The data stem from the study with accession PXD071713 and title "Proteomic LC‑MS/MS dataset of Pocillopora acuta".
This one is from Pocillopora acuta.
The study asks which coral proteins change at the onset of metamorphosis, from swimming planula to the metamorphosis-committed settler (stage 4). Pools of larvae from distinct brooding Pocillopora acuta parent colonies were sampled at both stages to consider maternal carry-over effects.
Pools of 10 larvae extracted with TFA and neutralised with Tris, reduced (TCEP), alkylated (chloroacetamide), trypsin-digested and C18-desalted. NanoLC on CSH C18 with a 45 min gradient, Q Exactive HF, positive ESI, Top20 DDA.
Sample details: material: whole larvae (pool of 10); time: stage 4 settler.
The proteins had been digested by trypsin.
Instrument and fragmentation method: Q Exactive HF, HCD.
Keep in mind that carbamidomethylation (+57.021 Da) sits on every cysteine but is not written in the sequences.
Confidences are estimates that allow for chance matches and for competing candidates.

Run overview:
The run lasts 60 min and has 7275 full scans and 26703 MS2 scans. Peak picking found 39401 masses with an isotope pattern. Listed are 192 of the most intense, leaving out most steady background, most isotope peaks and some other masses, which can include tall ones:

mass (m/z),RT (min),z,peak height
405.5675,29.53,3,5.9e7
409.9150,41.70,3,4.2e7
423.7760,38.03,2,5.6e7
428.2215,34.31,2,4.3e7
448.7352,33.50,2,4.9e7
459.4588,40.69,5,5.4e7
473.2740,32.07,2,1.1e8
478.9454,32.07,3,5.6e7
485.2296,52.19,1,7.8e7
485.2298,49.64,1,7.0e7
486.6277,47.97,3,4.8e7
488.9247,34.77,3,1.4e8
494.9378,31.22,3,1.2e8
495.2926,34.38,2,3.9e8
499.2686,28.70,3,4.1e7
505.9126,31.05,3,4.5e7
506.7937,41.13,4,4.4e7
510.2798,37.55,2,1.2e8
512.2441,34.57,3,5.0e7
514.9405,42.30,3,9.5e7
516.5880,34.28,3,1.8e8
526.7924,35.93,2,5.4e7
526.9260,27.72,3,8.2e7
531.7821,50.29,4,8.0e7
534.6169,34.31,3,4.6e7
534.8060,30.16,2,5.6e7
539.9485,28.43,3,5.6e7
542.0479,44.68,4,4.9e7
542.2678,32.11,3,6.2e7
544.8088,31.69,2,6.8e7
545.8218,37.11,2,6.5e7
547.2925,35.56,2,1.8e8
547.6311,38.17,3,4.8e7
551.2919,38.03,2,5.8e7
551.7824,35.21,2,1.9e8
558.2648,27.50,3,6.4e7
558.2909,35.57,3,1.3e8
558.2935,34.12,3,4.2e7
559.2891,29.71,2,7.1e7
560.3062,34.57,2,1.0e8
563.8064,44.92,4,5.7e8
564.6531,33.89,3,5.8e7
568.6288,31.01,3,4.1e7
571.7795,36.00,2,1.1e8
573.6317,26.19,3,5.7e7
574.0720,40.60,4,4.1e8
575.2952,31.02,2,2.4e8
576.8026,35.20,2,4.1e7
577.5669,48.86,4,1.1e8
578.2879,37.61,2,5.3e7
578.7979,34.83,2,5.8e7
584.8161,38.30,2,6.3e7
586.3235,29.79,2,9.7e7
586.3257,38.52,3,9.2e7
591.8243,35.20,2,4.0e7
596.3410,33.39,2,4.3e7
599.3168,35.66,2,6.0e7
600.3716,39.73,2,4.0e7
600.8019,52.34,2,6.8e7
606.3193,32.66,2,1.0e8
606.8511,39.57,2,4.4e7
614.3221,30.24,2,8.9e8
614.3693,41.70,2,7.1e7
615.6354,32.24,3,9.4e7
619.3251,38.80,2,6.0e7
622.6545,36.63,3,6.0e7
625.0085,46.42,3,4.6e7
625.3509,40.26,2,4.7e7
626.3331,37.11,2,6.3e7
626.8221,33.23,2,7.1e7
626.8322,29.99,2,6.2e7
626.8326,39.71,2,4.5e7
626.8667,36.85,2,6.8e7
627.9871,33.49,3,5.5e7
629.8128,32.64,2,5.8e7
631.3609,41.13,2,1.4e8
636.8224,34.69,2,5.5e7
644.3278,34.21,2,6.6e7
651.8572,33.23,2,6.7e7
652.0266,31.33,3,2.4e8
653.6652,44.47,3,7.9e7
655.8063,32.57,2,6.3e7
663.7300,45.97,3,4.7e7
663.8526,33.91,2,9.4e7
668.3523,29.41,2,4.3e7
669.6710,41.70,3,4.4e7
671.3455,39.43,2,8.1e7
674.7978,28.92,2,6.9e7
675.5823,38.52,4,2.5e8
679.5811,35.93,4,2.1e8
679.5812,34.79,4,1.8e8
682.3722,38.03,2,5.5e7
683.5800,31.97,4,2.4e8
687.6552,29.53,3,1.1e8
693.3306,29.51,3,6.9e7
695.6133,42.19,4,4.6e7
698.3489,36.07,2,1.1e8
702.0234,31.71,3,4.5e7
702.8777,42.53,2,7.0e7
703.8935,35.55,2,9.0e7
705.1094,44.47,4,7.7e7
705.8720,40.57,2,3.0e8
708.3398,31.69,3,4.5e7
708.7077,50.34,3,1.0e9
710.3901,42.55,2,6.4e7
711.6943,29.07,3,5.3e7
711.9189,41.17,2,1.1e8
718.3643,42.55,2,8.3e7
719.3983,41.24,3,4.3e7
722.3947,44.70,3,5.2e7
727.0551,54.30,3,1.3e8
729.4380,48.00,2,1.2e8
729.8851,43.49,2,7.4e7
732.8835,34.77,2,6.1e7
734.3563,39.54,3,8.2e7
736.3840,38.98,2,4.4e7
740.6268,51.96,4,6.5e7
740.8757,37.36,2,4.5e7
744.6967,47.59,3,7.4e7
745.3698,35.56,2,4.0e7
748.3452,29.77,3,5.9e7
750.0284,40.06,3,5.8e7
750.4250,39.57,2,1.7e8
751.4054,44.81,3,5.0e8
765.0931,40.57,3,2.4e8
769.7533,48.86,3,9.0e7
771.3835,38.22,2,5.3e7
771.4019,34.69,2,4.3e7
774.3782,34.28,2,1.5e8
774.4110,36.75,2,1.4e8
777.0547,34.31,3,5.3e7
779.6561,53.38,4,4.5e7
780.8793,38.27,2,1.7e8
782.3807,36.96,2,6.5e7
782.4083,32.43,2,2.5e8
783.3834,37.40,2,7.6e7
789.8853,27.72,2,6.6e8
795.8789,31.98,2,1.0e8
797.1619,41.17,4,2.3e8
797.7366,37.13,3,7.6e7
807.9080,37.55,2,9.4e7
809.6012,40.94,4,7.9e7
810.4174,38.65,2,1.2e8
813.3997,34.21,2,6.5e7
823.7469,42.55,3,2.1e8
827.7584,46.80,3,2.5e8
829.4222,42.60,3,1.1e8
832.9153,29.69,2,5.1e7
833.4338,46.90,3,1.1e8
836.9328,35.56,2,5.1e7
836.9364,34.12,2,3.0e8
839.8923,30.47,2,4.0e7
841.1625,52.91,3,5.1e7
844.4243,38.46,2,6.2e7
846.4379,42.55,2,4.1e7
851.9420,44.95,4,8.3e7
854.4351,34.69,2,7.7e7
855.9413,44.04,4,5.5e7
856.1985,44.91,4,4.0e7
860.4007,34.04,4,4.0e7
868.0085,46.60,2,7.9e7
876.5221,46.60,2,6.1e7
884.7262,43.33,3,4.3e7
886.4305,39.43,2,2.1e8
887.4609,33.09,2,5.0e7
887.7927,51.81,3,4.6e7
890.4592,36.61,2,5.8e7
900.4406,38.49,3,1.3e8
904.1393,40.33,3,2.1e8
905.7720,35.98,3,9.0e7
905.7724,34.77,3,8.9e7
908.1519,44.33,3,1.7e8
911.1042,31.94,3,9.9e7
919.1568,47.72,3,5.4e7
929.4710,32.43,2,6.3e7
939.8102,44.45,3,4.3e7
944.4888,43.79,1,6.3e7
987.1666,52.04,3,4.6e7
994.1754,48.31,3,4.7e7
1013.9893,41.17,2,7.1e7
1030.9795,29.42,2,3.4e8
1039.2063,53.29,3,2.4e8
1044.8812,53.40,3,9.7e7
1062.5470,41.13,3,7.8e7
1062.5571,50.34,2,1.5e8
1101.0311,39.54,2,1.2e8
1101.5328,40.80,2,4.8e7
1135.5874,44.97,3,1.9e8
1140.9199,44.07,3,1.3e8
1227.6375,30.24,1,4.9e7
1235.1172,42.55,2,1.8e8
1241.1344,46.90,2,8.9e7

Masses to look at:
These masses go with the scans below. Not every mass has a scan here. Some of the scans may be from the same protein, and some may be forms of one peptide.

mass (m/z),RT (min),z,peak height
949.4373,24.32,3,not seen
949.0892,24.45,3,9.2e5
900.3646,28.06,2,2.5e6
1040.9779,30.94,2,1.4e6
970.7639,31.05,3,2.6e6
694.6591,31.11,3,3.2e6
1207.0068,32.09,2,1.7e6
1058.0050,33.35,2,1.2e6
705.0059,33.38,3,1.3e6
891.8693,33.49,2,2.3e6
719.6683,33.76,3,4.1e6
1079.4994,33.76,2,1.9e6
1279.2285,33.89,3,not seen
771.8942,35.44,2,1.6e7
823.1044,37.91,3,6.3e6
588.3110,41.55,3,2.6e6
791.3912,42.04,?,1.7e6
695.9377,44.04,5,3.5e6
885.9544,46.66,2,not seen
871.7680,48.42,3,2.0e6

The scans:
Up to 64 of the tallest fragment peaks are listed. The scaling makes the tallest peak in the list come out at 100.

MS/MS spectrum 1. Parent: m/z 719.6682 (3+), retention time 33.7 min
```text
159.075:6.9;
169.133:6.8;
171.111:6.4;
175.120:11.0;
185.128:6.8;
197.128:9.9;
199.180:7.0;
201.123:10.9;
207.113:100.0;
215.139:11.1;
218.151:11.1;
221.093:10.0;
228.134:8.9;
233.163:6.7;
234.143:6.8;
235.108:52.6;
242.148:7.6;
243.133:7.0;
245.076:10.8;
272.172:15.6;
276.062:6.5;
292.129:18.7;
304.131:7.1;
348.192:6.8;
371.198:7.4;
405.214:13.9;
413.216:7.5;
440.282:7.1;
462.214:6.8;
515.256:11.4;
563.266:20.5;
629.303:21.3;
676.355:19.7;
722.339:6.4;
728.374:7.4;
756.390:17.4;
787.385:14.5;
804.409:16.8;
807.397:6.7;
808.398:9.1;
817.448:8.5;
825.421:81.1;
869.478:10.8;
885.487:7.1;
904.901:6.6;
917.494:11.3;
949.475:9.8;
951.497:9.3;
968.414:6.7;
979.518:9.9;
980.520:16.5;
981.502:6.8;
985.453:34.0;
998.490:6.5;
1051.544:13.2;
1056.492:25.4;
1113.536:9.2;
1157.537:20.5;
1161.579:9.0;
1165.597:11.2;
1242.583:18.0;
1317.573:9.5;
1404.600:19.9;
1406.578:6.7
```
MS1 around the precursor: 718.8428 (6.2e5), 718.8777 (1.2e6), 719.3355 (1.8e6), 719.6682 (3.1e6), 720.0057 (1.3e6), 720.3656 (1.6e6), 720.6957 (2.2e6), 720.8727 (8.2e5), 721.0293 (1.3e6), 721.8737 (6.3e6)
Peak labels:
ion	m/z
y2+	234.143
y3+	371.198
y5+	515.256
y6+	629.303
y7+	728.374
y8+	825.421
y8++	413.216
y9+	985.453
y10+	1056.492
y11+	1157.537
y12+	1317.573
y13+	1404.600
y17++	904.901
b2+	235.108
b3+	348.192
b4+	405.214
y8-H2O+	807.397
y8-NH3+	808.398
y9-NH3+	968.414
a2+	207.113
internal-PV-CO	169.133
internal-LG	171.111
internal-AL	185.128
internal-PV	197.128
internal-LS	201.123
internal-GY	221.093
internal-GYA	292.129
Plausible peptides:
- SFLGYALSCTACPVNSGHSK selected as M+1, 99%
From: Sushi, von Willebrand factor type A, EGF and pentraxin domain-containing protein 1-like (PMEA_00032933, A0AAU9W4M3, Pocillopora meandrina)

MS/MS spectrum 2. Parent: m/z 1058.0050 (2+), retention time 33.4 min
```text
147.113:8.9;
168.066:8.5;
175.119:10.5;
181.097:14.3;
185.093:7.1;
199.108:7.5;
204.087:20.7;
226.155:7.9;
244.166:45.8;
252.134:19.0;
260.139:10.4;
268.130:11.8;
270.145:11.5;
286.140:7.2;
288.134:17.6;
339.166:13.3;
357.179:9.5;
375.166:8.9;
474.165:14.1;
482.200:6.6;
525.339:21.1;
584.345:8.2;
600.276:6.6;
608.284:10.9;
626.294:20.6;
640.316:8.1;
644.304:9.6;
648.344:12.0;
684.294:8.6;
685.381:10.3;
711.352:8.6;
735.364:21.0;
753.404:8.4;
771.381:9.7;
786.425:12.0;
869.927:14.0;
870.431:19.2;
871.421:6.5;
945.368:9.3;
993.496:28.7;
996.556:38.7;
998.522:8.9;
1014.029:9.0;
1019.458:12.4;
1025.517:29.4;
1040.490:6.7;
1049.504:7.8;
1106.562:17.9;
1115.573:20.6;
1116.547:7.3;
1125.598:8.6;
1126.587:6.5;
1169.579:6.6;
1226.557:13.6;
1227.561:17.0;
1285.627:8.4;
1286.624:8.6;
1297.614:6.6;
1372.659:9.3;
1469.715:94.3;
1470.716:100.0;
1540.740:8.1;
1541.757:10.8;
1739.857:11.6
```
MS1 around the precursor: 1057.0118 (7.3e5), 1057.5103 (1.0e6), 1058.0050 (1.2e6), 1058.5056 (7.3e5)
Peak labels:
ion	m/z
y1+	147.113
y2+	244.166
y5+	525.339
y7+	786.425
y9+	996.556
y10+	1125.598
y11+	1285.627
y12+	1372.659
y13+	1469.715
y13++	735.364
y14+	1540.740
y16++	869.927
b2+	288.134
b3+	375.166
b6+	644.304
y2-H2O+	226.155
b6-H2O+	626.294
a2+	260.139
internal-PTA-H2O	252.134
internal-SPT-H2O	268.130
internal-PTA	270.145
internal-SPT	286.140
internal-SPTA	357.179
internal-PSCE	474.165
internal-PITCPA	640.316
y16++ M+1	870.431
y11+ M+1	1286.624
y13+ M+1	1470.716
Plausible peptides:
- TWSPTAPSCEPITCPALPK selected as M+2, 99%
From: Sushi, von Willebrand factor type A, EGF and pentraxin domain-containing protein 1-like (PMEA_00032933, A0AAU9W4M3, Pocillopora meandrina)

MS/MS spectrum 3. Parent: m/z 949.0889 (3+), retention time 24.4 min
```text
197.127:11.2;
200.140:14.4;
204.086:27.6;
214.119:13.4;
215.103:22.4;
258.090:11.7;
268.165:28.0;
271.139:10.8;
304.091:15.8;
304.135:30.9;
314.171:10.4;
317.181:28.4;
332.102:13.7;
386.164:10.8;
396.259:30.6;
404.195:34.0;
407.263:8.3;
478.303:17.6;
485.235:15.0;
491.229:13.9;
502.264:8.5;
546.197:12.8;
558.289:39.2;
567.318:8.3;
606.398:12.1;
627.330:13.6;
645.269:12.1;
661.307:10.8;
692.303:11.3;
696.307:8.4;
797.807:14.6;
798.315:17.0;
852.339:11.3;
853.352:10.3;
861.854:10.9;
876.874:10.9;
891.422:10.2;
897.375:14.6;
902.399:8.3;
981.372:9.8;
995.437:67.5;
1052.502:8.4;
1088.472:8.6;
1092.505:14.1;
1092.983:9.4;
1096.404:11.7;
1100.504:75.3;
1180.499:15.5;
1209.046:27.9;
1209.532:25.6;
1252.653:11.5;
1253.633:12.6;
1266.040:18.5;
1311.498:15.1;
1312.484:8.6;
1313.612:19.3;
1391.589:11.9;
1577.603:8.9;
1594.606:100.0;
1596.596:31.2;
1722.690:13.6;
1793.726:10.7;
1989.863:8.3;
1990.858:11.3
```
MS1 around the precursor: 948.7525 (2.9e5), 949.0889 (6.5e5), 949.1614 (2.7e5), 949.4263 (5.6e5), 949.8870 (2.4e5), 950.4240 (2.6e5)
Peak labels:
ion	m/z
y3+	404.195
y4+	491.229
y6+	692.303
y7+	852.339
y8+	981.372
y9+	1096.404
y11+	1311.498
y14+	1594.606
y14++	797.807
y15+	1722.690
y15++	861.854
y16+	1793.726
y16++	897.375
y18+	1989.863
y18++	995.437
y20++	1100.504
y21++	1180.499
y22++	1209.046
y23++	1266.040
b2+	215.103
b3+	314.171
b5+	485.235
b6+	645.269
y14-NH3+	1577.603
y15-NH3++	853.352
internal-PV	197.127
internal-AK	200.140
internal-VN	214.119
internal-CP	258.090
internal-PVA	268.165
internal-VNG	271.139
internal-NGC	332.102
internal-DVNG	386.164
internal-PVAK	396.259
internal-PLPV	407.263
internal-PLPVA	478.303
internal-PLPVAK	606.398
y14++ M+1	798.315
y18+ M+1	1990.858
Plausible peptides:
- VDVNGCPLPVAKPADNTDECSNSPCK selected as M+1, 98%
From: Sushi, von Willebrand factor type A, EGF and pentraxin domain-containing protein 1-like (PMEA_00032933, A0AAU9W4M3, Pocillopora meandrina)

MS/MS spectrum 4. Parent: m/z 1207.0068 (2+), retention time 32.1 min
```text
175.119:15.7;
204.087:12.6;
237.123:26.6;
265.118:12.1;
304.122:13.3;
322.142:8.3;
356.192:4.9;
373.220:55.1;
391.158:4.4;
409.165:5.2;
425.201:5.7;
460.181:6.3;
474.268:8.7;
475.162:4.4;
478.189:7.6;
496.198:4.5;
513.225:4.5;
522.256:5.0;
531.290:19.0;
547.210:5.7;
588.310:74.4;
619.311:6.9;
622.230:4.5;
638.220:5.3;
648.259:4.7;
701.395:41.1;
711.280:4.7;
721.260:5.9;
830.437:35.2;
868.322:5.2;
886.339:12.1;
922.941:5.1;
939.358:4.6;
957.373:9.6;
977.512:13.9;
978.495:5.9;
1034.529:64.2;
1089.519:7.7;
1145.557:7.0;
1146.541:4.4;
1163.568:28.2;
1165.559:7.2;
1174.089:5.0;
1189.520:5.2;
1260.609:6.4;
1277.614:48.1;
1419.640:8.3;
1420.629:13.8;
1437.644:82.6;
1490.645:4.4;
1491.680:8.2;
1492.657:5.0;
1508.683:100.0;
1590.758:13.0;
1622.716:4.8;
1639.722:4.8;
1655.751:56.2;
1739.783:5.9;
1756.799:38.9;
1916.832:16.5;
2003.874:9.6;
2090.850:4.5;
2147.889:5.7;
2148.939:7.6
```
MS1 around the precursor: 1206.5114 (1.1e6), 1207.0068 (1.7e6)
Peak labels:
ion	m/z
y1+	175.119
y3+	373.220
y4+	474.268
y5+	531.290
y6+	588.310
y7+	701.395
y8+	830.437
y9+	977.512
y10+	1034.529
y11+	1163.568
y12+	1277.614
y13+	1437.644
y14+	1508.683
y15+	1655.751
y16+	1756.799
y17+	1916.832
y18+	2003.874
b2+	265.118
b3+	322.142
b5+	496.198
y3-NH3+	356.192
y11-H2O+	1145.557
y11-NH3+	1146.541
y13-H2O+	1419.640
y13-NH3+	1420.629
y16-NH3+	1739.783
b4-H2O+	391.158
b5-H2O+	478.189
b6-H2O+	638.220
b8-H2O+	886.339
b9-H2O+	957.373
a2+	237.123
internal-ACNE	475.162
Plausible peptides:
- TYGSSCTFACNEGFELGGTPTR selected as M+1, 99%
From: Sushi, von Willebrand factor type A, EGF and pentraxin domain-containing protein 1-like (PMEA_00032933, A0AAU9W4M3, Pocillopora meandrina)

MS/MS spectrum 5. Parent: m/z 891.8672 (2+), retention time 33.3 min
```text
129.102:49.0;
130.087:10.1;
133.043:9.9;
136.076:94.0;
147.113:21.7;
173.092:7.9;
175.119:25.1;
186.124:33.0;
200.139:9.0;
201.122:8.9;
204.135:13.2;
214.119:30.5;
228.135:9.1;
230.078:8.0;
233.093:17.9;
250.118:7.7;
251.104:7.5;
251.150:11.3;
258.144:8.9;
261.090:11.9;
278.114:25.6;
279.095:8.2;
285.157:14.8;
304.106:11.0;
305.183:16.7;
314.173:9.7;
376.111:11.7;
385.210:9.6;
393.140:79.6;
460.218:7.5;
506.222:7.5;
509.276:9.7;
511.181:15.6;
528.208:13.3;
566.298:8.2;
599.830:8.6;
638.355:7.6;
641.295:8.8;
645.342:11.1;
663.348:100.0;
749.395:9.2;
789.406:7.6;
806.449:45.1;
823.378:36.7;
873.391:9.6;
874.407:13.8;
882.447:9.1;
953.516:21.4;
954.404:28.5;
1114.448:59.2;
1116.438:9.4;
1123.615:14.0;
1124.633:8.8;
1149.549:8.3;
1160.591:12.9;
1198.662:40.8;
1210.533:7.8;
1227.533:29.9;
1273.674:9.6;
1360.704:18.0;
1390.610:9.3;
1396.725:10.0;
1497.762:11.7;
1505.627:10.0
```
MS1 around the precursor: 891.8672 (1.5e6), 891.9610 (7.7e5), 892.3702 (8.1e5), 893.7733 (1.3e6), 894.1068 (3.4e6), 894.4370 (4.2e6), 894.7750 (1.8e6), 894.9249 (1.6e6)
Peak labels:
ion	m/z
y1+	147.113
y2+	204.135
y3+	305.183
y5+	509.276
y6+	566.298
y7+	663.348
y8+	823.378
y10+	1114.448
y11+	1227.533
y12+	1390.610
y13+	1505.627
b2+	278.114
b3+	393.140
y1-H2O+	129.102
y1-NH3+	130.087
y2-H2O+	186.124
y7-H2O+	645.342
b2-NH3+	261.090
b3-NH3+	376.111
a2+	250.118
internal-ND	230.078
internal-PGGFT	460.218
internal-NDYL	506.222
imm(C(cam))	133.043
imm(Y)	136.076
Plausible peptides:
- YNDYLCMCPGGFTGK, 99%
From: Sushi, von Willebrand factor type A, EGF and pentraxin domain-containing protein 1-like (PMEA_00032933, A0AAU9W4M3, Pocillopora meandrina)
Further peaks fit a co-eluting peptide: NVATGSEGLFPATYVQK, charge 2, m/z 891.46; its peaks: b2+ 214.119, b3+ 285.157, y5+ 638.355, y8+ 953.516, y10+ 1123.615, y14+ 1497.762

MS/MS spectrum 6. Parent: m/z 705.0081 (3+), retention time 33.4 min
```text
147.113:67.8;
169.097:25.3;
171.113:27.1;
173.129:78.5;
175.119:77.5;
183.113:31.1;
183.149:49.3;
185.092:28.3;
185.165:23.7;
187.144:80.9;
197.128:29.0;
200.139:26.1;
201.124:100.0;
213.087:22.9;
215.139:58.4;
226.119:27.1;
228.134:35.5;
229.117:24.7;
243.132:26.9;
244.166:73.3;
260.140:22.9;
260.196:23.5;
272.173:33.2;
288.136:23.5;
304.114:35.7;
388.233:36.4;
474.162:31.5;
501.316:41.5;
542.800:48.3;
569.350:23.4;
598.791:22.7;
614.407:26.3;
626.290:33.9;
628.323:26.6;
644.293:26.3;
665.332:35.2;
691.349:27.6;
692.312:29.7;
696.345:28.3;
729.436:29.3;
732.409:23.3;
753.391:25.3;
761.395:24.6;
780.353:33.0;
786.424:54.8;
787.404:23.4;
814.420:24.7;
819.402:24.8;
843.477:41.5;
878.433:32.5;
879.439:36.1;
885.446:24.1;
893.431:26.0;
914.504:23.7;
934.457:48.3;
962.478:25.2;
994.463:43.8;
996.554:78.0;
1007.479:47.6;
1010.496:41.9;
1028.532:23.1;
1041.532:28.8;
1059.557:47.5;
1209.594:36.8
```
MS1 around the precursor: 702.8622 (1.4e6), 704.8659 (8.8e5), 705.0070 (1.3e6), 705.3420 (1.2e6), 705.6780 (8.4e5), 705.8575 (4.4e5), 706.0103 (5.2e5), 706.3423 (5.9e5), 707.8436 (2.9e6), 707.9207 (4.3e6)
Peak labels:
ion	m/z
y1+	147.113
y2+	244.166
y7+	786.424
y9+	996.554
b2+	288.136
b6+	644.293
b6-H2O+	626.290
a2+	260.140
Plausible peptides:
- TWSPTAPSCEPITCPALPK, 90%
From: Sushi, von Willebrand factor type A, EGF and pentraxin domain-containing protein 1-like (PMEA_00032933, A0AAU9W4M3, Pocillopora meandrina)

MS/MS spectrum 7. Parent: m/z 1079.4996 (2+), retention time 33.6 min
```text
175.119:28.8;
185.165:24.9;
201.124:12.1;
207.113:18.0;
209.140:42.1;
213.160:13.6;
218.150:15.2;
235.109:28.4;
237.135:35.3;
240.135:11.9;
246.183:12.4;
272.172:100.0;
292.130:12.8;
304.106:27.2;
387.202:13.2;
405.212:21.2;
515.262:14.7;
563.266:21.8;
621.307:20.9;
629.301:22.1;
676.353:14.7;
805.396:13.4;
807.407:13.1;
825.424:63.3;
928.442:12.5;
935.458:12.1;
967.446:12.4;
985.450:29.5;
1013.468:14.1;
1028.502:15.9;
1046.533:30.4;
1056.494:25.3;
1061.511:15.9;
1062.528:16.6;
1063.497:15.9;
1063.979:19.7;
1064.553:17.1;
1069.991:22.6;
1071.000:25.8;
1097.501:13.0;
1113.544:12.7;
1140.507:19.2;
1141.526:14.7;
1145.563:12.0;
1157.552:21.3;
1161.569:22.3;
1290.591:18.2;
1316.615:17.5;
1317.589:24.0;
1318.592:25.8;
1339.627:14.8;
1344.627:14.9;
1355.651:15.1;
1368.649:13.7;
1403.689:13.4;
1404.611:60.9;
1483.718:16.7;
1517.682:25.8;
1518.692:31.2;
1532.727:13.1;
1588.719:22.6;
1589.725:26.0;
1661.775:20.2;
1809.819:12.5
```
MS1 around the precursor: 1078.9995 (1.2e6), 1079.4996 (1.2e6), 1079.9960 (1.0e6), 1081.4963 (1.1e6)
Peak labels:
ion	m/z
y5+	515.262
y6+	629.301
y8+	825.424
y9+	985.450
y10+	1056.494
y11+	1157.552
y12+	1317.589
y13+	1404.611
y14+	1517.682
y15+	1588.719
b2+	235.109
b4+	405.212
y8-H2O+	807.407
y9-H2O+	967.446
y11-NH3+	1140.507
b4-H2O+	387.202
b6-H2O+	621.307
a2+	207.113
precursor-NH3++	1069.991
internal-GYA	292.130
y12+ M+1	1318.592
y14+ M+1	1518.692
y15+ M+1	1589.725
Plausible peptides:
- SFLGYALSCTACPVNSGHSK selected as M+2, 98%
From: Sushi, von Willebrand factor type A, EGF and pentraxin domain-containing protein 1-like (PMEA_00032933, A0AAU9W4M3, Pocillopora meandrina)

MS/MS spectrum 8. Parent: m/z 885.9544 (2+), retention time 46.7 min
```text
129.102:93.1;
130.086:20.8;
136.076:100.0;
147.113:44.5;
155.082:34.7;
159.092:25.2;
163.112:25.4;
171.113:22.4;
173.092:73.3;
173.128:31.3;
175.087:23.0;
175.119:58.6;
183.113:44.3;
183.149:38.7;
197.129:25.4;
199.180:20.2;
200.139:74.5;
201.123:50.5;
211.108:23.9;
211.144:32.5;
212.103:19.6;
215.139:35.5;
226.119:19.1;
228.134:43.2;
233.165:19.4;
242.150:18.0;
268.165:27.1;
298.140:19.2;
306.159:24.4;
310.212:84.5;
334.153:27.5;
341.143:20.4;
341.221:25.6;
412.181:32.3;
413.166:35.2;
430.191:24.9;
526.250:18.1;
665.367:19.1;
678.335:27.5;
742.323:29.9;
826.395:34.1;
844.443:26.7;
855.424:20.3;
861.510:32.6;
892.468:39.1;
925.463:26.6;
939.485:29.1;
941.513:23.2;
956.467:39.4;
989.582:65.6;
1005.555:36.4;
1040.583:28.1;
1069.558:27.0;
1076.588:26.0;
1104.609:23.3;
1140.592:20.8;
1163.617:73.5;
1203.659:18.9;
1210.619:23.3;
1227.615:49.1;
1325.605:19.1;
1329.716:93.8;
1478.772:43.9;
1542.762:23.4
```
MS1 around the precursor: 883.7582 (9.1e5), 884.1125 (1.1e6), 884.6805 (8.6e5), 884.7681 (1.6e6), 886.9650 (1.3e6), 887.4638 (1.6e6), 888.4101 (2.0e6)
Peak labels:
ion	m/z
y1+	175.119
y5+	742.323
y6+	855.424
y7+	956.467
y8+	1069.558
y9+	1140.592
y10+	1227.615
y13+	1542.762
b2+	228.134
b4+	430.191
y5-CH4SO+	678.335
y7-CH4SO+	892.468
y8-CH4SO+	1005.555
y9-CH4SO+	1076.588
y10-CH4SO+	1163.617
y13-CH4SO+	1478.772
b2-NH3+	211.108
b3-NH3+	298.140
b4-H2O+	412.181
b4-NH3+	413.166
b5-NH3+	526.250
a2+	200.139
imm(W)	159.092
Plausible peptides:
- QVSDISALTISFWM(ox)R selected as M+1, 70%
- QVSDISALTISFW(ox)MR selected as M+1, 30%
From: Sushi, von Willebrand factor type A, EGF and pentraxin domain-containing protein 1-like (PMEA_00032933, A0AAU9W4M3, Pocillopora meandrina)

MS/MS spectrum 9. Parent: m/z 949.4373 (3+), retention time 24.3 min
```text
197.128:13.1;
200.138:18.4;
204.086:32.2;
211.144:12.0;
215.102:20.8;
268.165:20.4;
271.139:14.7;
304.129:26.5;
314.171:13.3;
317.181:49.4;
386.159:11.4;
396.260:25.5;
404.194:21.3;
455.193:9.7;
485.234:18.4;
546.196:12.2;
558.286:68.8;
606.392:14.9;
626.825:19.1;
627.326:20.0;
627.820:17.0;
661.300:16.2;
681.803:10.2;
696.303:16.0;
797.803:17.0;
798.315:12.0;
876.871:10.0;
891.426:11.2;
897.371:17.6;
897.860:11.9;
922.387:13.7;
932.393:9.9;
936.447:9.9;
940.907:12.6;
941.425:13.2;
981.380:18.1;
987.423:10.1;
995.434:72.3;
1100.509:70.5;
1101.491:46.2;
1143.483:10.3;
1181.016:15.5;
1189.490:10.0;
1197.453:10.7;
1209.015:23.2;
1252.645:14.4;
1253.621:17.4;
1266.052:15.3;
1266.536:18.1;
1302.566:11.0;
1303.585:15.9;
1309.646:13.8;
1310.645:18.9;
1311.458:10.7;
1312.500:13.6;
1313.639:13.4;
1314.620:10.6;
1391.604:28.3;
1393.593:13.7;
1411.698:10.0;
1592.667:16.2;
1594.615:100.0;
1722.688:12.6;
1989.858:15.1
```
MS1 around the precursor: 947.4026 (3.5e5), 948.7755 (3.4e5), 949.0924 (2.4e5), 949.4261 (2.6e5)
Peak labels:
ion	m/z
y3+	404.194
y8+	981.380
y10+	1197.453
y14+	1594.615
y14++	797.803
y15+	1722.688
y16++	897.371
y18+	1989.858
y18++	995.434
y20++	1100.509
y22++	1209.015
y23++	1266.052
b2+	215.102
b3+	314.171
b5+	485.234
internal-PVA	268.165
internal-VNG	271.139
internal-PVAK	396.260
internal-PLPVAK	606.392
Plausible peptides:
- VDVNGCPLPVAKPADNTDECSNSPCK selected as M+2, 85%
From: Sushi, von Willebrand factor type A, EGF and pentraxin domain-containing protein 1-like (PMEA_00032933, A0AAU9W4M3, Pocillopora meandrina)

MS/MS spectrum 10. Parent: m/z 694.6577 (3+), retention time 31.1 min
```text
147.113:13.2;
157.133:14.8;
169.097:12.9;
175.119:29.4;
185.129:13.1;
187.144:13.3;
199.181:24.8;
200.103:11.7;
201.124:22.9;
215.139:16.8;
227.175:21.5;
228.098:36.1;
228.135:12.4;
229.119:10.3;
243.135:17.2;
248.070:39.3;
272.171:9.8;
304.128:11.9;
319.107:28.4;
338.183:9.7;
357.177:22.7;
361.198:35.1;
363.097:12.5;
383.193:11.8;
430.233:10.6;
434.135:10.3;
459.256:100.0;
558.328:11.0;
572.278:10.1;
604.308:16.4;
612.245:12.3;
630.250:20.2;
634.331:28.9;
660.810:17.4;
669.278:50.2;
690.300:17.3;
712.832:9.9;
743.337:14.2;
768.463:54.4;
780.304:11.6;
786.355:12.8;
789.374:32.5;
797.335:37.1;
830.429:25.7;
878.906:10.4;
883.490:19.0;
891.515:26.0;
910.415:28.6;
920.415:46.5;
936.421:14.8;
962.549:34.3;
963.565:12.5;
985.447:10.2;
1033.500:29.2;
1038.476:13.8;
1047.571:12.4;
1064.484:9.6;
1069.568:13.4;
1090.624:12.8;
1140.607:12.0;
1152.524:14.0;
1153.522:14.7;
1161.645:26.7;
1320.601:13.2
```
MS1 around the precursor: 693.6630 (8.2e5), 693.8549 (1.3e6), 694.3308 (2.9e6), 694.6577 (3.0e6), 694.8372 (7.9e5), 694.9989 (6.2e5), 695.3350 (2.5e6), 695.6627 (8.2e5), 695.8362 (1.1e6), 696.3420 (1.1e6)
Peak labels:
ion	m/z
y1+	175.119
y2+	338.183
y5+	669.278
y6+	797.335
y7+	910.415
y9+	1038.476
y10+	1152.524
y12+	1320.601
y12++	660.810
b2+	248.070
b3+	363.097
b4+	434.135
y6-NH3+	780.304
b6-H2O+	630.250
b7-H2O+	743.337
b12-H2O+	1153.522
Plausible peptides:
- SCDALTIPANGALQGNCYR selected as M+1, 99%
From: Sushi, von Willebrand factor type A, EGF and pentraxin domain-containing protein 1-like (PMEA_00032933, A0AAU9W4M3, Pocillopora meandrina)

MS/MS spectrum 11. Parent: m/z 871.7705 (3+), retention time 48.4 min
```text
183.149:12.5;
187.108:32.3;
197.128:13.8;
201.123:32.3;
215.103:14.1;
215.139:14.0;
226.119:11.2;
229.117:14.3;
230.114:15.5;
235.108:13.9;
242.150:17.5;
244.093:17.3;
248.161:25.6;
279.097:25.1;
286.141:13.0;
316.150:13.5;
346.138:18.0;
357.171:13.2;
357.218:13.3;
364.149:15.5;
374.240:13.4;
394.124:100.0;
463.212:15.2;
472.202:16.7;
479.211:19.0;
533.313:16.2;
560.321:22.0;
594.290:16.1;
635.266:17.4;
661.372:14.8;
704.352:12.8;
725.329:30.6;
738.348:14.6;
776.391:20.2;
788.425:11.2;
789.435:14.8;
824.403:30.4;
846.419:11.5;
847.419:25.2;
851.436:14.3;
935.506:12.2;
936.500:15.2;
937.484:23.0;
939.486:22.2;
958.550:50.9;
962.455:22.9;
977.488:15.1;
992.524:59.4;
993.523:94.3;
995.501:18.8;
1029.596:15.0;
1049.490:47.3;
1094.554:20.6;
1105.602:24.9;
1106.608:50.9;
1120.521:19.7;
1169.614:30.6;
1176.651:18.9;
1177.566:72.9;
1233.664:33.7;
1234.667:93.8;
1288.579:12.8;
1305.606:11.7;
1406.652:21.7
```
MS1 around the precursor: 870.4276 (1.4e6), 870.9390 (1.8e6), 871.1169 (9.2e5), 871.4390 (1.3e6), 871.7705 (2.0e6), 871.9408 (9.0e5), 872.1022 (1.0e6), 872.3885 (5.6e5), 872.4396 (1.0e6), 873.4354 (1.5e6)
Peak labels:
ion	m/z
y2+	248.161
y4+	533.313
y5+	661.372
y6+	776.391
y7+	847.419
y8+	962.455
y9+	1049.490
y10+	1120.521
y11+	1177.566
y12+	1305.606
y13+	1406.652
b2+	235.108
b3+	364.149
b4+	463.212
b6+	738.348
b7+	851.436
b9+	995.501
b10+	1094.554
y12-NH3+	1288.579
b3-H2O+	346.138
b9-H2O+	977.488
internal-SEV	316.150
Plausible peptides:
- FSEVFQISGVITQGASDADQWVTK, 90%
From: Sushi, von Willebrand factor type A, EGF and pentraxin domain-containing protein 1-like (PMEA_00032933, A0AAU9W4M3, Pocillopora meandrina)
Further peaks fit a co-eluting peptide: YDDIGAIGFDLWQVK, charge 2, m/z 870.43; its peaks: b2+ 279.097, y3+ 374.240, b3+ 394.124, y4+ 560.321, b6+ 635.266, y6+ 788.425, y8+ 992.524, y9+ 1105.602, y11+ 1233.664

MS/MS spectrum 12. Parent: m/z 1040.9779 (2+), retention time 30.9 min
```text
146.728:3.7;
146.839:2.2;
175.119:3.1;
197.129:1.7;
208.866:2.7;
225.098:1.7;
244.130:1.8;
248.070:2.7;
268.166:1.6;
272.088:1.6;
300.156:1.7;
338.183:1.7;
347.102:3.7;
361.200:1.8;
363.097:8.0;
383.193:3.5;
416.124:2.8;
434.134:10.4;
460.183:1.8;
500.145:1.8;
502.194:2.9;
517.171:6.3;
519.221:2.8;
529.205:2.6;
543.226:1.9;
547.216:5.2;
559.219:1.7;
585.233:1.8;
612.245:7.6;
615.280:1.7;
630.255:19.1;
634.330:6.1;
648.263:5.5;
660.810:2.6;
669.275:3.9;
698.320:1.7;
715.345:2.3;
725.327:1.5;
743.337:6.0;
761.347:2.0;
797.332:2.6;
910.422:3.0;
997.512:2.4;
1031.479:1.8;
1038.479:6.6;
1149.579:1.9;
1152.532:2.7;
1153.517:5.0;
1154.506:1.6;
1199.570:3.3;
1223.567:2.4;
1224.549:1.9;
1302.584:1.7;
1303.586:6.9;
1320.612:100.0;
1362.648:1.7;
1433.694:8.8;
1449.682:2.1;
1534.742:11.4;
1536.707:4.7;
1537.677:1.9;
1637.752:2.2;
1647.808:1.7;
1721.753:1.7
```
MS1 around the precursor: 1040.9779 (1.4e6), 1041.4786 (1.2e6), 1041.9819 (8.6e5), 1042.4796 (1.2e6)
Peak labels:
ion	m/z
y1+	175.119
y2+	338.183
y4+	612.245
y5+	669.275
y6+	797.332
y7+	910.422
y9+	1038.479
y10+	1152.532
y11+	1223.567
y12+	1320.612
y12++	660.810
y13+	1433.694
y14+	1534.742
y15+	1647.808
b2+	248.070
b3+	363.097
b4+	434.134
b5+	547.216
b6+	648.263
b7+	761.347
y12-NH3+	1303.586
b4-H2O+	416.124
b5-H2O+	529.205
b6-H2O+	630.255
b7-H2O+	743.337
b12-H2O+	1153.517
b12-NH3+	1154.506
a5+	519.221
internal-DAL	300.156
internal-CDA	347.102
internal-CDAL	460.183
Plausible peptides:
- SCDALTIPANGALQGNCYR, 99%
From: Sushi, von Willebrand factor type A, EGF and pentraxin domain-containing protein 1-like (PMEA_00032933, A0AAU9W4M3, Pocillopora meandrina)

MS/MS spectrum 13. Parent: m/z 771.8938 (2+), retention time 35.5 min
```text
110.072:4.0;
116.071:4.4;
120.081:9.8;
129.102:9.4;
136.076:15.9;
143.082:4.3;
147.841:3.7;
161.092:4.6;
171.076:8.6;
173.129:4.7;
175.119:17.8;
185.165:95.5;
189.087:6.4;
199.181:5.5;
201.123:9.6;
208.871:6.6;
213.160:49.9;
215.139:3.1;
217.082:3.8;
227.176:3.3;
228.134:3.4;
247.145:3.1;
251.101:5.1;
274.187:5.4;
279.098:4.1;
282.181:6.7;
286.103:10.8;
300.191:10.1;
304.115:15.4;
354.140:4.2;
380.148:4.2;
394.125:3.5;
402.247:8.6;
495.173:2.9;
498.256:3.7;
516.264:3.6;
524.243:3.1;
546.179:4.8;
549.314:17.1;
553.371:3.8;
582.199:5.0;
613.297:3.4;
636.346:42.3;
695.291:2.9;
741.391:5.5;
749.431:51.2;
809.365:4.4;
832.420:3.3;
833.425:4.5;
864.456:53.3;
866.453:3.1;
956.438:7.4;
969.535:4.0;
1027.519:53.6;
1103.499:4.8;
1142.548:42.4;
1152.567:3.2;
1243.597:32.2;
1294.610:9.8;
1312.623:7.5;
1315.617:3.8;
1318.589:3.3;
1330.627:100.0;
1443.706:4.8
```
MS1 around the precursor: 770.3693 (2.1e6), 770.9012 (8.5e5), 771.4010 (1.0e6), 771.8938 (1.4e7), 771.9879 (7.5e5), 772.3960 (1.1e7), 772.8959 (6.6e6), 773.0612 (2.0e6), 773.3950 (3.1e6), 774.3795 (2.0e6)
Peak labels:
ion	m/z
y1+	175.119
y2+	274.187
y3+	402.247
y4+	549.314
y5+	636.346
y6+	749.431
y7+	864.456
y8+	1027.519
y9+	1142.548
y10+	1243.597
y11+	1330.627
y12+	1443.706
b2+	213.160
b3+	300.191
b5+	516.264
y10-H2O++	613.297
y11-H2O+	1312.623
b3-H2O+	282.181
b5-H2O+	498.256
a2+	185.165
internal-ST-CO	161.092
internal-ST-H2O	171.076
internal-LS-CO	173.129
internal-ST	189.087
internal-LS	201.123
internal-TD	217.082
internal-QV	228.134
internal-DY-CO	251.101
internal-DY	279.098
internal-STD-H2O	286.103
internal-STD	304.115
internal-TDY	380.148
internal-DYD	394.125
internal-TDYD	495.173
imm(F)	120.081
imm(Y)	136.076
Plausible peptides:
- VLSTDYDLSFQVR, 99%
From: Sushi, von Willebrand factor type A, EGF and pentraxin domain-containing protein 1-like (PMEA_00032933, A0AAU9W4M3, Pocillopora meandrina)

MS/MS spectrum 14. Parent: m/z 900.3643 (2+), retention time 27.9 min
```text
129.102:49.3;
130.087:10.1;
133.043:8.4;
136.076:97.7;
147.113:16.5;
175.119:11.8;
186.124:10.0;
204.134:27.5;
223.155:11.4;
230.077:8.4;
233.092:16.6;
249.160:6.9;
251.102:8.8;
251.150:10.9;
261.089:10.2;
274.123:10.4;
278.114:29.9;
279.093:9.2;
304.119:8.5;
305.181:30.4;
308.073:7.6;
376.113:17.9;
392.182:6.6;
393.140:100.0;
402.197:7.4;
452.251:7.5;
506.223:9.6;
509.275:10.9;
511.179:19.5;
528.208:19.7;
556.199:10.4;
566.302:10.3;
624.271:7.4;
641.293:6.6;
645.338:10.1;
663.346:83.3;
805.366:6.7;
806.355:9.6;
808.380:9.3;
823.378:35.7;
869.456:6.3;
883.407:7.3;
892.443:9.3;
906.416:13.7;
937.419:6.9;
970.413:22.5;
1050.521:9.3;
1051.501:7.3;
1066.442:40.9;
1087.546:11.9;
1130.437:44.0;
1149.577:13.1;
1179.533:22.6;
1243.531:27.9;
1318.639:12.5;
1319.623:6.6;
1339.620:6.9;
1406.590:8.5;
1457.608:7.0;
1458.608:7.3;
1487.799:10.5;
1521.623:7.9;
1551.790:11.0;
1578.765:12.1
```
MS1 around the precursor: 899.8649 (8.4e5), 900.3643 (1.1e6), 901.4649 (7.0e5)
Peak labels:
ion	m/z
y1+	147.113
y2+	204.134
y3+	305.181
y4+	452.251
y5+	509.275
y7+	663.346
y8+	823.378
y9+	970.413
y10+	1130.437
y11+	1243.531
y12+	1406.590
y13+	1521.623
b2+	278.114
b3+	393.140
b4+	556.199
y1-H2O+	129.102
y1-NH3+	130.087
y2-H2O+	186.124
y7-H2O+	645.338
y8-H2O+	805.366
y8-NH3+	806.355
y9-CH4SO+	906.416
y10-CH4SO+	1066.442
y11-CH4SO+	1179.533
b2-NH3+	261.089
b3-NH3+	376.113
a4+	528.208
internal-ND	230.077
internal-LC	274.123
internal-CM(ox)	308.073
internal-DYL	392.182
internal-NDYL	506.223
imm(C(cam))	133.043
imm(Y)	136.076
Plausible peptides:
- YNDYLCM(ox)CPGGFTGK selected as M+1, 99%
From: Sushi, von Willebrand factor type A, EGF and pentraxin domain-containing protein 1-like (PMEA_00032933, A0AAU9W4M3, Pocillopora meandrina)

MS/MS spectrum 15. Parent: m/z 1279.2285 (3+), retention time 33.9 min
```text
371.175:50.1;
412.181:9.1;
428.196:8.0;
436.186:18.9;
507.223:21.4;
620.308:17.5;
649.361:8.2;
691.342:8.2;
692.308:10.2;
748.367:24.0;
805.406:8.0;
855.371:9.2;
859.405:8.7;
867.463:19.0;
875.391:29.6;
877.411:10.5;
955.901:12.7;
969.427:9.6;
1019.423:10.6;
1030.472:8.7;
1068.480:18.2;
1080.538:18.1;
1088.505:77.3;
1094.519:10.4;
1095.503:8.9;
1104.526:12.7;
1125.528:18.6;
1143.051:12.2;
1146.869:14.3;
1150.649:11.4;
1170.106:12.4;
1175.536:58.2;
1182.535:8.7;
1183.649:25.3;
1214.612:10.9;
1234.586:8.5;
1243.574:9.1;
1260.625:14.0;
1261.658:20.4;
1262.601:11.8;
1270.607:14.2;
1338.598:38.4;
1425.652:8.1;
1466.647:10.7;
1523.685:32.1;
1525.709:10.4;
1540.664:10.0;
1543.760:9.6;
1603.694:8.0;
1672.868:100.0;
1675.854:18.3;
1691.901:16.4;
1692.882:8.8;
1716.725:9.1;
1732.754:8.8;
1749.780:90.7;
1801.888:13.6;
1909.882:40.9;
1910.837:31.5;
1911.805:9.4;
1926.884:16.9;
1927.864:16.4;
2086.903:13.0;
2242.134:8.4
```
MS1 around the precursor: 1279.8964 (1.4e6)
Peak labels:
ion	m/z
y3+	436.186
y4+	507.223
y5+	620.308
y6+	691.342
y7+	748.367
y8+	877.411
y10+	1088.505
y11+	1175.536
y12+	1338.598
y13+	1466.647
y14+	1523.685
y16+	1749.780
y16++	875.391
b3+	371.175
b4+	428.196
b6+	692.308
b7+	855.371
b9+	1068.480
b10+	1182.535
b12+	1425.652
b13+	1540.664
b16+	1926.884
b17+	2086.903
y8-H2O+	859.405
y16-NH3+	1732.754
internal-PEGQ	412.181
Plausible peptides:
- CPIGTYYNVNKDDCLLCPEGQYSPNEGALACEK, 99%
From: Sushi, von Willebrand factor type A, EGF and pentraxin domain-containing protein 1-like (PMEA_00032933, A0AAU9W4M3, Pocillopora meandrina)

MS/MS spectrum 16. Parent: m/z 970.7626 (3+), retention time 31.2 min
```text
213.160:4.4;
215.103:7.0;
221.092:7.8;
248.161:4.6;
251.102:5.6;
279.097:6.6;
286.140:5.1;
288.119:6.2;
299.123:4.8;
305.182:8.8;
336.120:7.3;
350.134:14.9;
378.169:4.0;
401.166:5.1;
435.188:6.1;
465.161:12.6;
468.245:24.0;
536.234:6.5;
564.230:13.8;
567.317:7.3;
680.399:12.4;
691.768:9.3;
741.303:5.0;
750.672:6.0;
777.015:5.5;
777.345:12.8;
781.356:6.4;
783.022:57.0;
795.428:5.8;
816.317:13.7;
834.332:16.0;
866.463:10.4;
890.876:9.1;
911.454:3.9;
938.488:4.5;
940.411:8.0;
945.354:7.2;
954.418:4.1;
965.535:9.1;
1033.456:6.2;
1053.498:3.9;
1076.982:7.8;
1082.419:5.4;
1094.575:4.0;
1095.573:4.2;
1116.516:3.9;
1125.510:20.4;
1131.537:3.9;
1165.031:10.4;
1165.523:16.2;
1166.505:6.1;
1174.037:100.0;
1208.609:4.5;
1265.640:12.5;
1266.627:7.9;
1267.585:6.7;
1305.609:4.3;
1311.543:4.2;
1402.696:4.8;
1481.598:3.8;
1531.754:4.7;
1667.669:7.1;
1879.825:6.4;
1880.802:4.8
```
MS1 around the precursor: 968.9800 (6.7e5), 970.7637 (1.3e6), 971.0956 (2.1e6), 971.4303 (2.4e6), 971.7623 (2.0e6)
Peak labels:
ion	m/z
y2+	248.161
y3+	305.182
y4+	468.245
y5+	567.317
y6+	680.399
y7+	795.428
y8+	866.463
y9+	965.535
y10+	1094.575
y11+	1208.609
y12+	1265.640
y13+	1402.696
y14+	1531.754
y17++	954.418
y19++	1033.456
y20++	1076.982
y21++	1125.510
y22++	1174.037
b2+	215.103
b3+	378.169
b4+	435.188
b5+	564.230
y21-H2O++	1116.516
y22-H2O++	1165.031
y22-NH3++	1165.523
a5+	536.234
internal-LV	213.160
internal-YG	221.092
internal-DY-CO	251.102
internal-DY	279.097
internal-VAD	286.140
internal-DYG	336.120
internal-YGE	350.134
internal-DYGE	465.161
y10+ M+1	1095.573
Plausible peptides:
- VDYGEPPSGTCTDEHGNEVADLVYGTK, 99%
From: Sushi, von Willebrand factor type A, EGF and pentraxin domain-containing protein 1-like (PMEA_00032933, A0AAU9W4M3, Pocillopora meandrina)

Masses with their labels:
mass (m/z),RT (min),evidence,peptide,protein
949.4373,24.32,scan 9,VDVNGCPLPVAKPADNTDECSNSPCK selected as M+2,"Sushi, von Willebrand factor type A, EGF and pentraxin domain-containing protein 1-like (A0AAU9W4M3)"
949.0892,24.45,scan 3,VDVNGCPLPVAKPADNTDECSNSPCK selected as M+1,"Sushi, von Willebrand factor type A, EGF and pentraxin domain-containing protein 1-like (A0AAU9W4M3)"
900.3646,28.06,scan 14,YNDYLCM(ox)CPGGFTGK selected as M+1,"Sushi, von Willebrand factor type A, EGF and pentraxin domain-containing protein 1-like (A0AAU9W4M3)"
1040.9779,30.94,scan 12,SCDALTIPANGALQGNCYR,"Sushi, von Willebrand factor type A, EGF and pentraxin domain-containing protein 1-like (A0AAU9W4M3)"
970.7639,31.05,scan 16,VDYGEPPSGTCTDEHGNEVADLVYGTK,"Sushi, von Willebrand factor type A, EGF and pentraxin domain-containing protein 1-like (A0AAU9W4M3)"
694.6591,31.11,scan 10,SCDALTIPANGALQGNCYR selected as M+1,"Sushi, von Willebrand factor type A, EGF and pentraxin domain-containing protein 1-like (A0AAU9W4M3)"
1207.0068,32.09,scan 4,TYGSSCTFACNEGFELGGTPTR selected as M+1,"Sushi, von Willebrand factor type A, EGF and pentraxin domain-containing protein 1-like (A0AAU9W4M3)"
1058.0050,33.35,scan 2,TWSPTAPSCEPITCPALPK selected as M+2,"Sushi, von Willebrand factor type A, EGF and pentraxin domain-containing protein 1-like (A0AAU9W4M3)"
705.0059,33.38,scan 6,TWSPTAPSCEPITCPALPK,"Sushi, von Willebrand factor type A, EGF and pentraxin domain-containing protein 1-like (A0AAU9W4M3)"
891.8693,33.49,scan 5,YNDYLCMCPGGFTGK,"Sushi, von Willebrand factor type A, EGF and pentraxin domain-containing protein 1-like (A0AAU9W4M3)"
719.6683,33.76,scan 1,SFLGYALSCTACPVNSGHSK selected as M+1,"Sushi, von Willebrand factor type A, EGF and pentraxin domain-containing protein 1-like (A0AAU9W4M3)"
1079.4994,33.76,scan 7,SFLGYALSCTACPVNSGHSK selected as M+2,"Sushi, von Willebrand factor type A, EGF and pentraxin domain-containing protein 1-like (A0AAU9W4M3)"
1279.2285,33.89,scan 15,CPIGTYYNVNKDDCLLCPEGQYSPNEGALACEK,"Sushi, von Willebrand factor type A, EGF and pentraxin domain-containing protein 1-like (A0AAU9W4M3)"
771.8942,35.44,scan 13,VLSTDYDLSFQVR,"Sushi, von Willebrand factor type A, EGF and pentraxin domain-containing protein 1-like (A0AAU9W4M3)"
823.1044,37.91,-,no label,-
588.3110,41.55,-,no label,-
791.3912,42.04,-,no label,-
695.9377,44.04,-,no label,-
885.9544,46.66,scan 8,QVSDISALTISFWM(ox)R selected as M+1 (site uncertain),"Sushi, von Willebrand factor type A, EGF and pentraxin domain-containing protein 1-like (A0AAU9W4M3)"
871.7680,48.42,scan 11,FSEVFQISGVITQGASDADQWVTK,"Sushi, von Willebrand factor type A, EGF and pentraxin domain-containing protein 1-like (A0AAU9W4M3)"

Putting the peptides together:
- Scans 1, 2, 3, 4, 5, 6, 7, 8, 9, 10, 11, 12, 13, 14, 15 and 16: 11 peptides of Sushi, von Willebrand factor type A, EGF and pentraxin domain-containing protein 1-like (PMEA_00032933, A0AAU9W4M3, Pocillopora meandrina). These scans cover residues 300-319, 348-388, 417-443, 467-485, 993-1025, 1381-1393, 1404-1418, 1737-1760, 1816-1841 and 1850-1864 of its 2648 residues.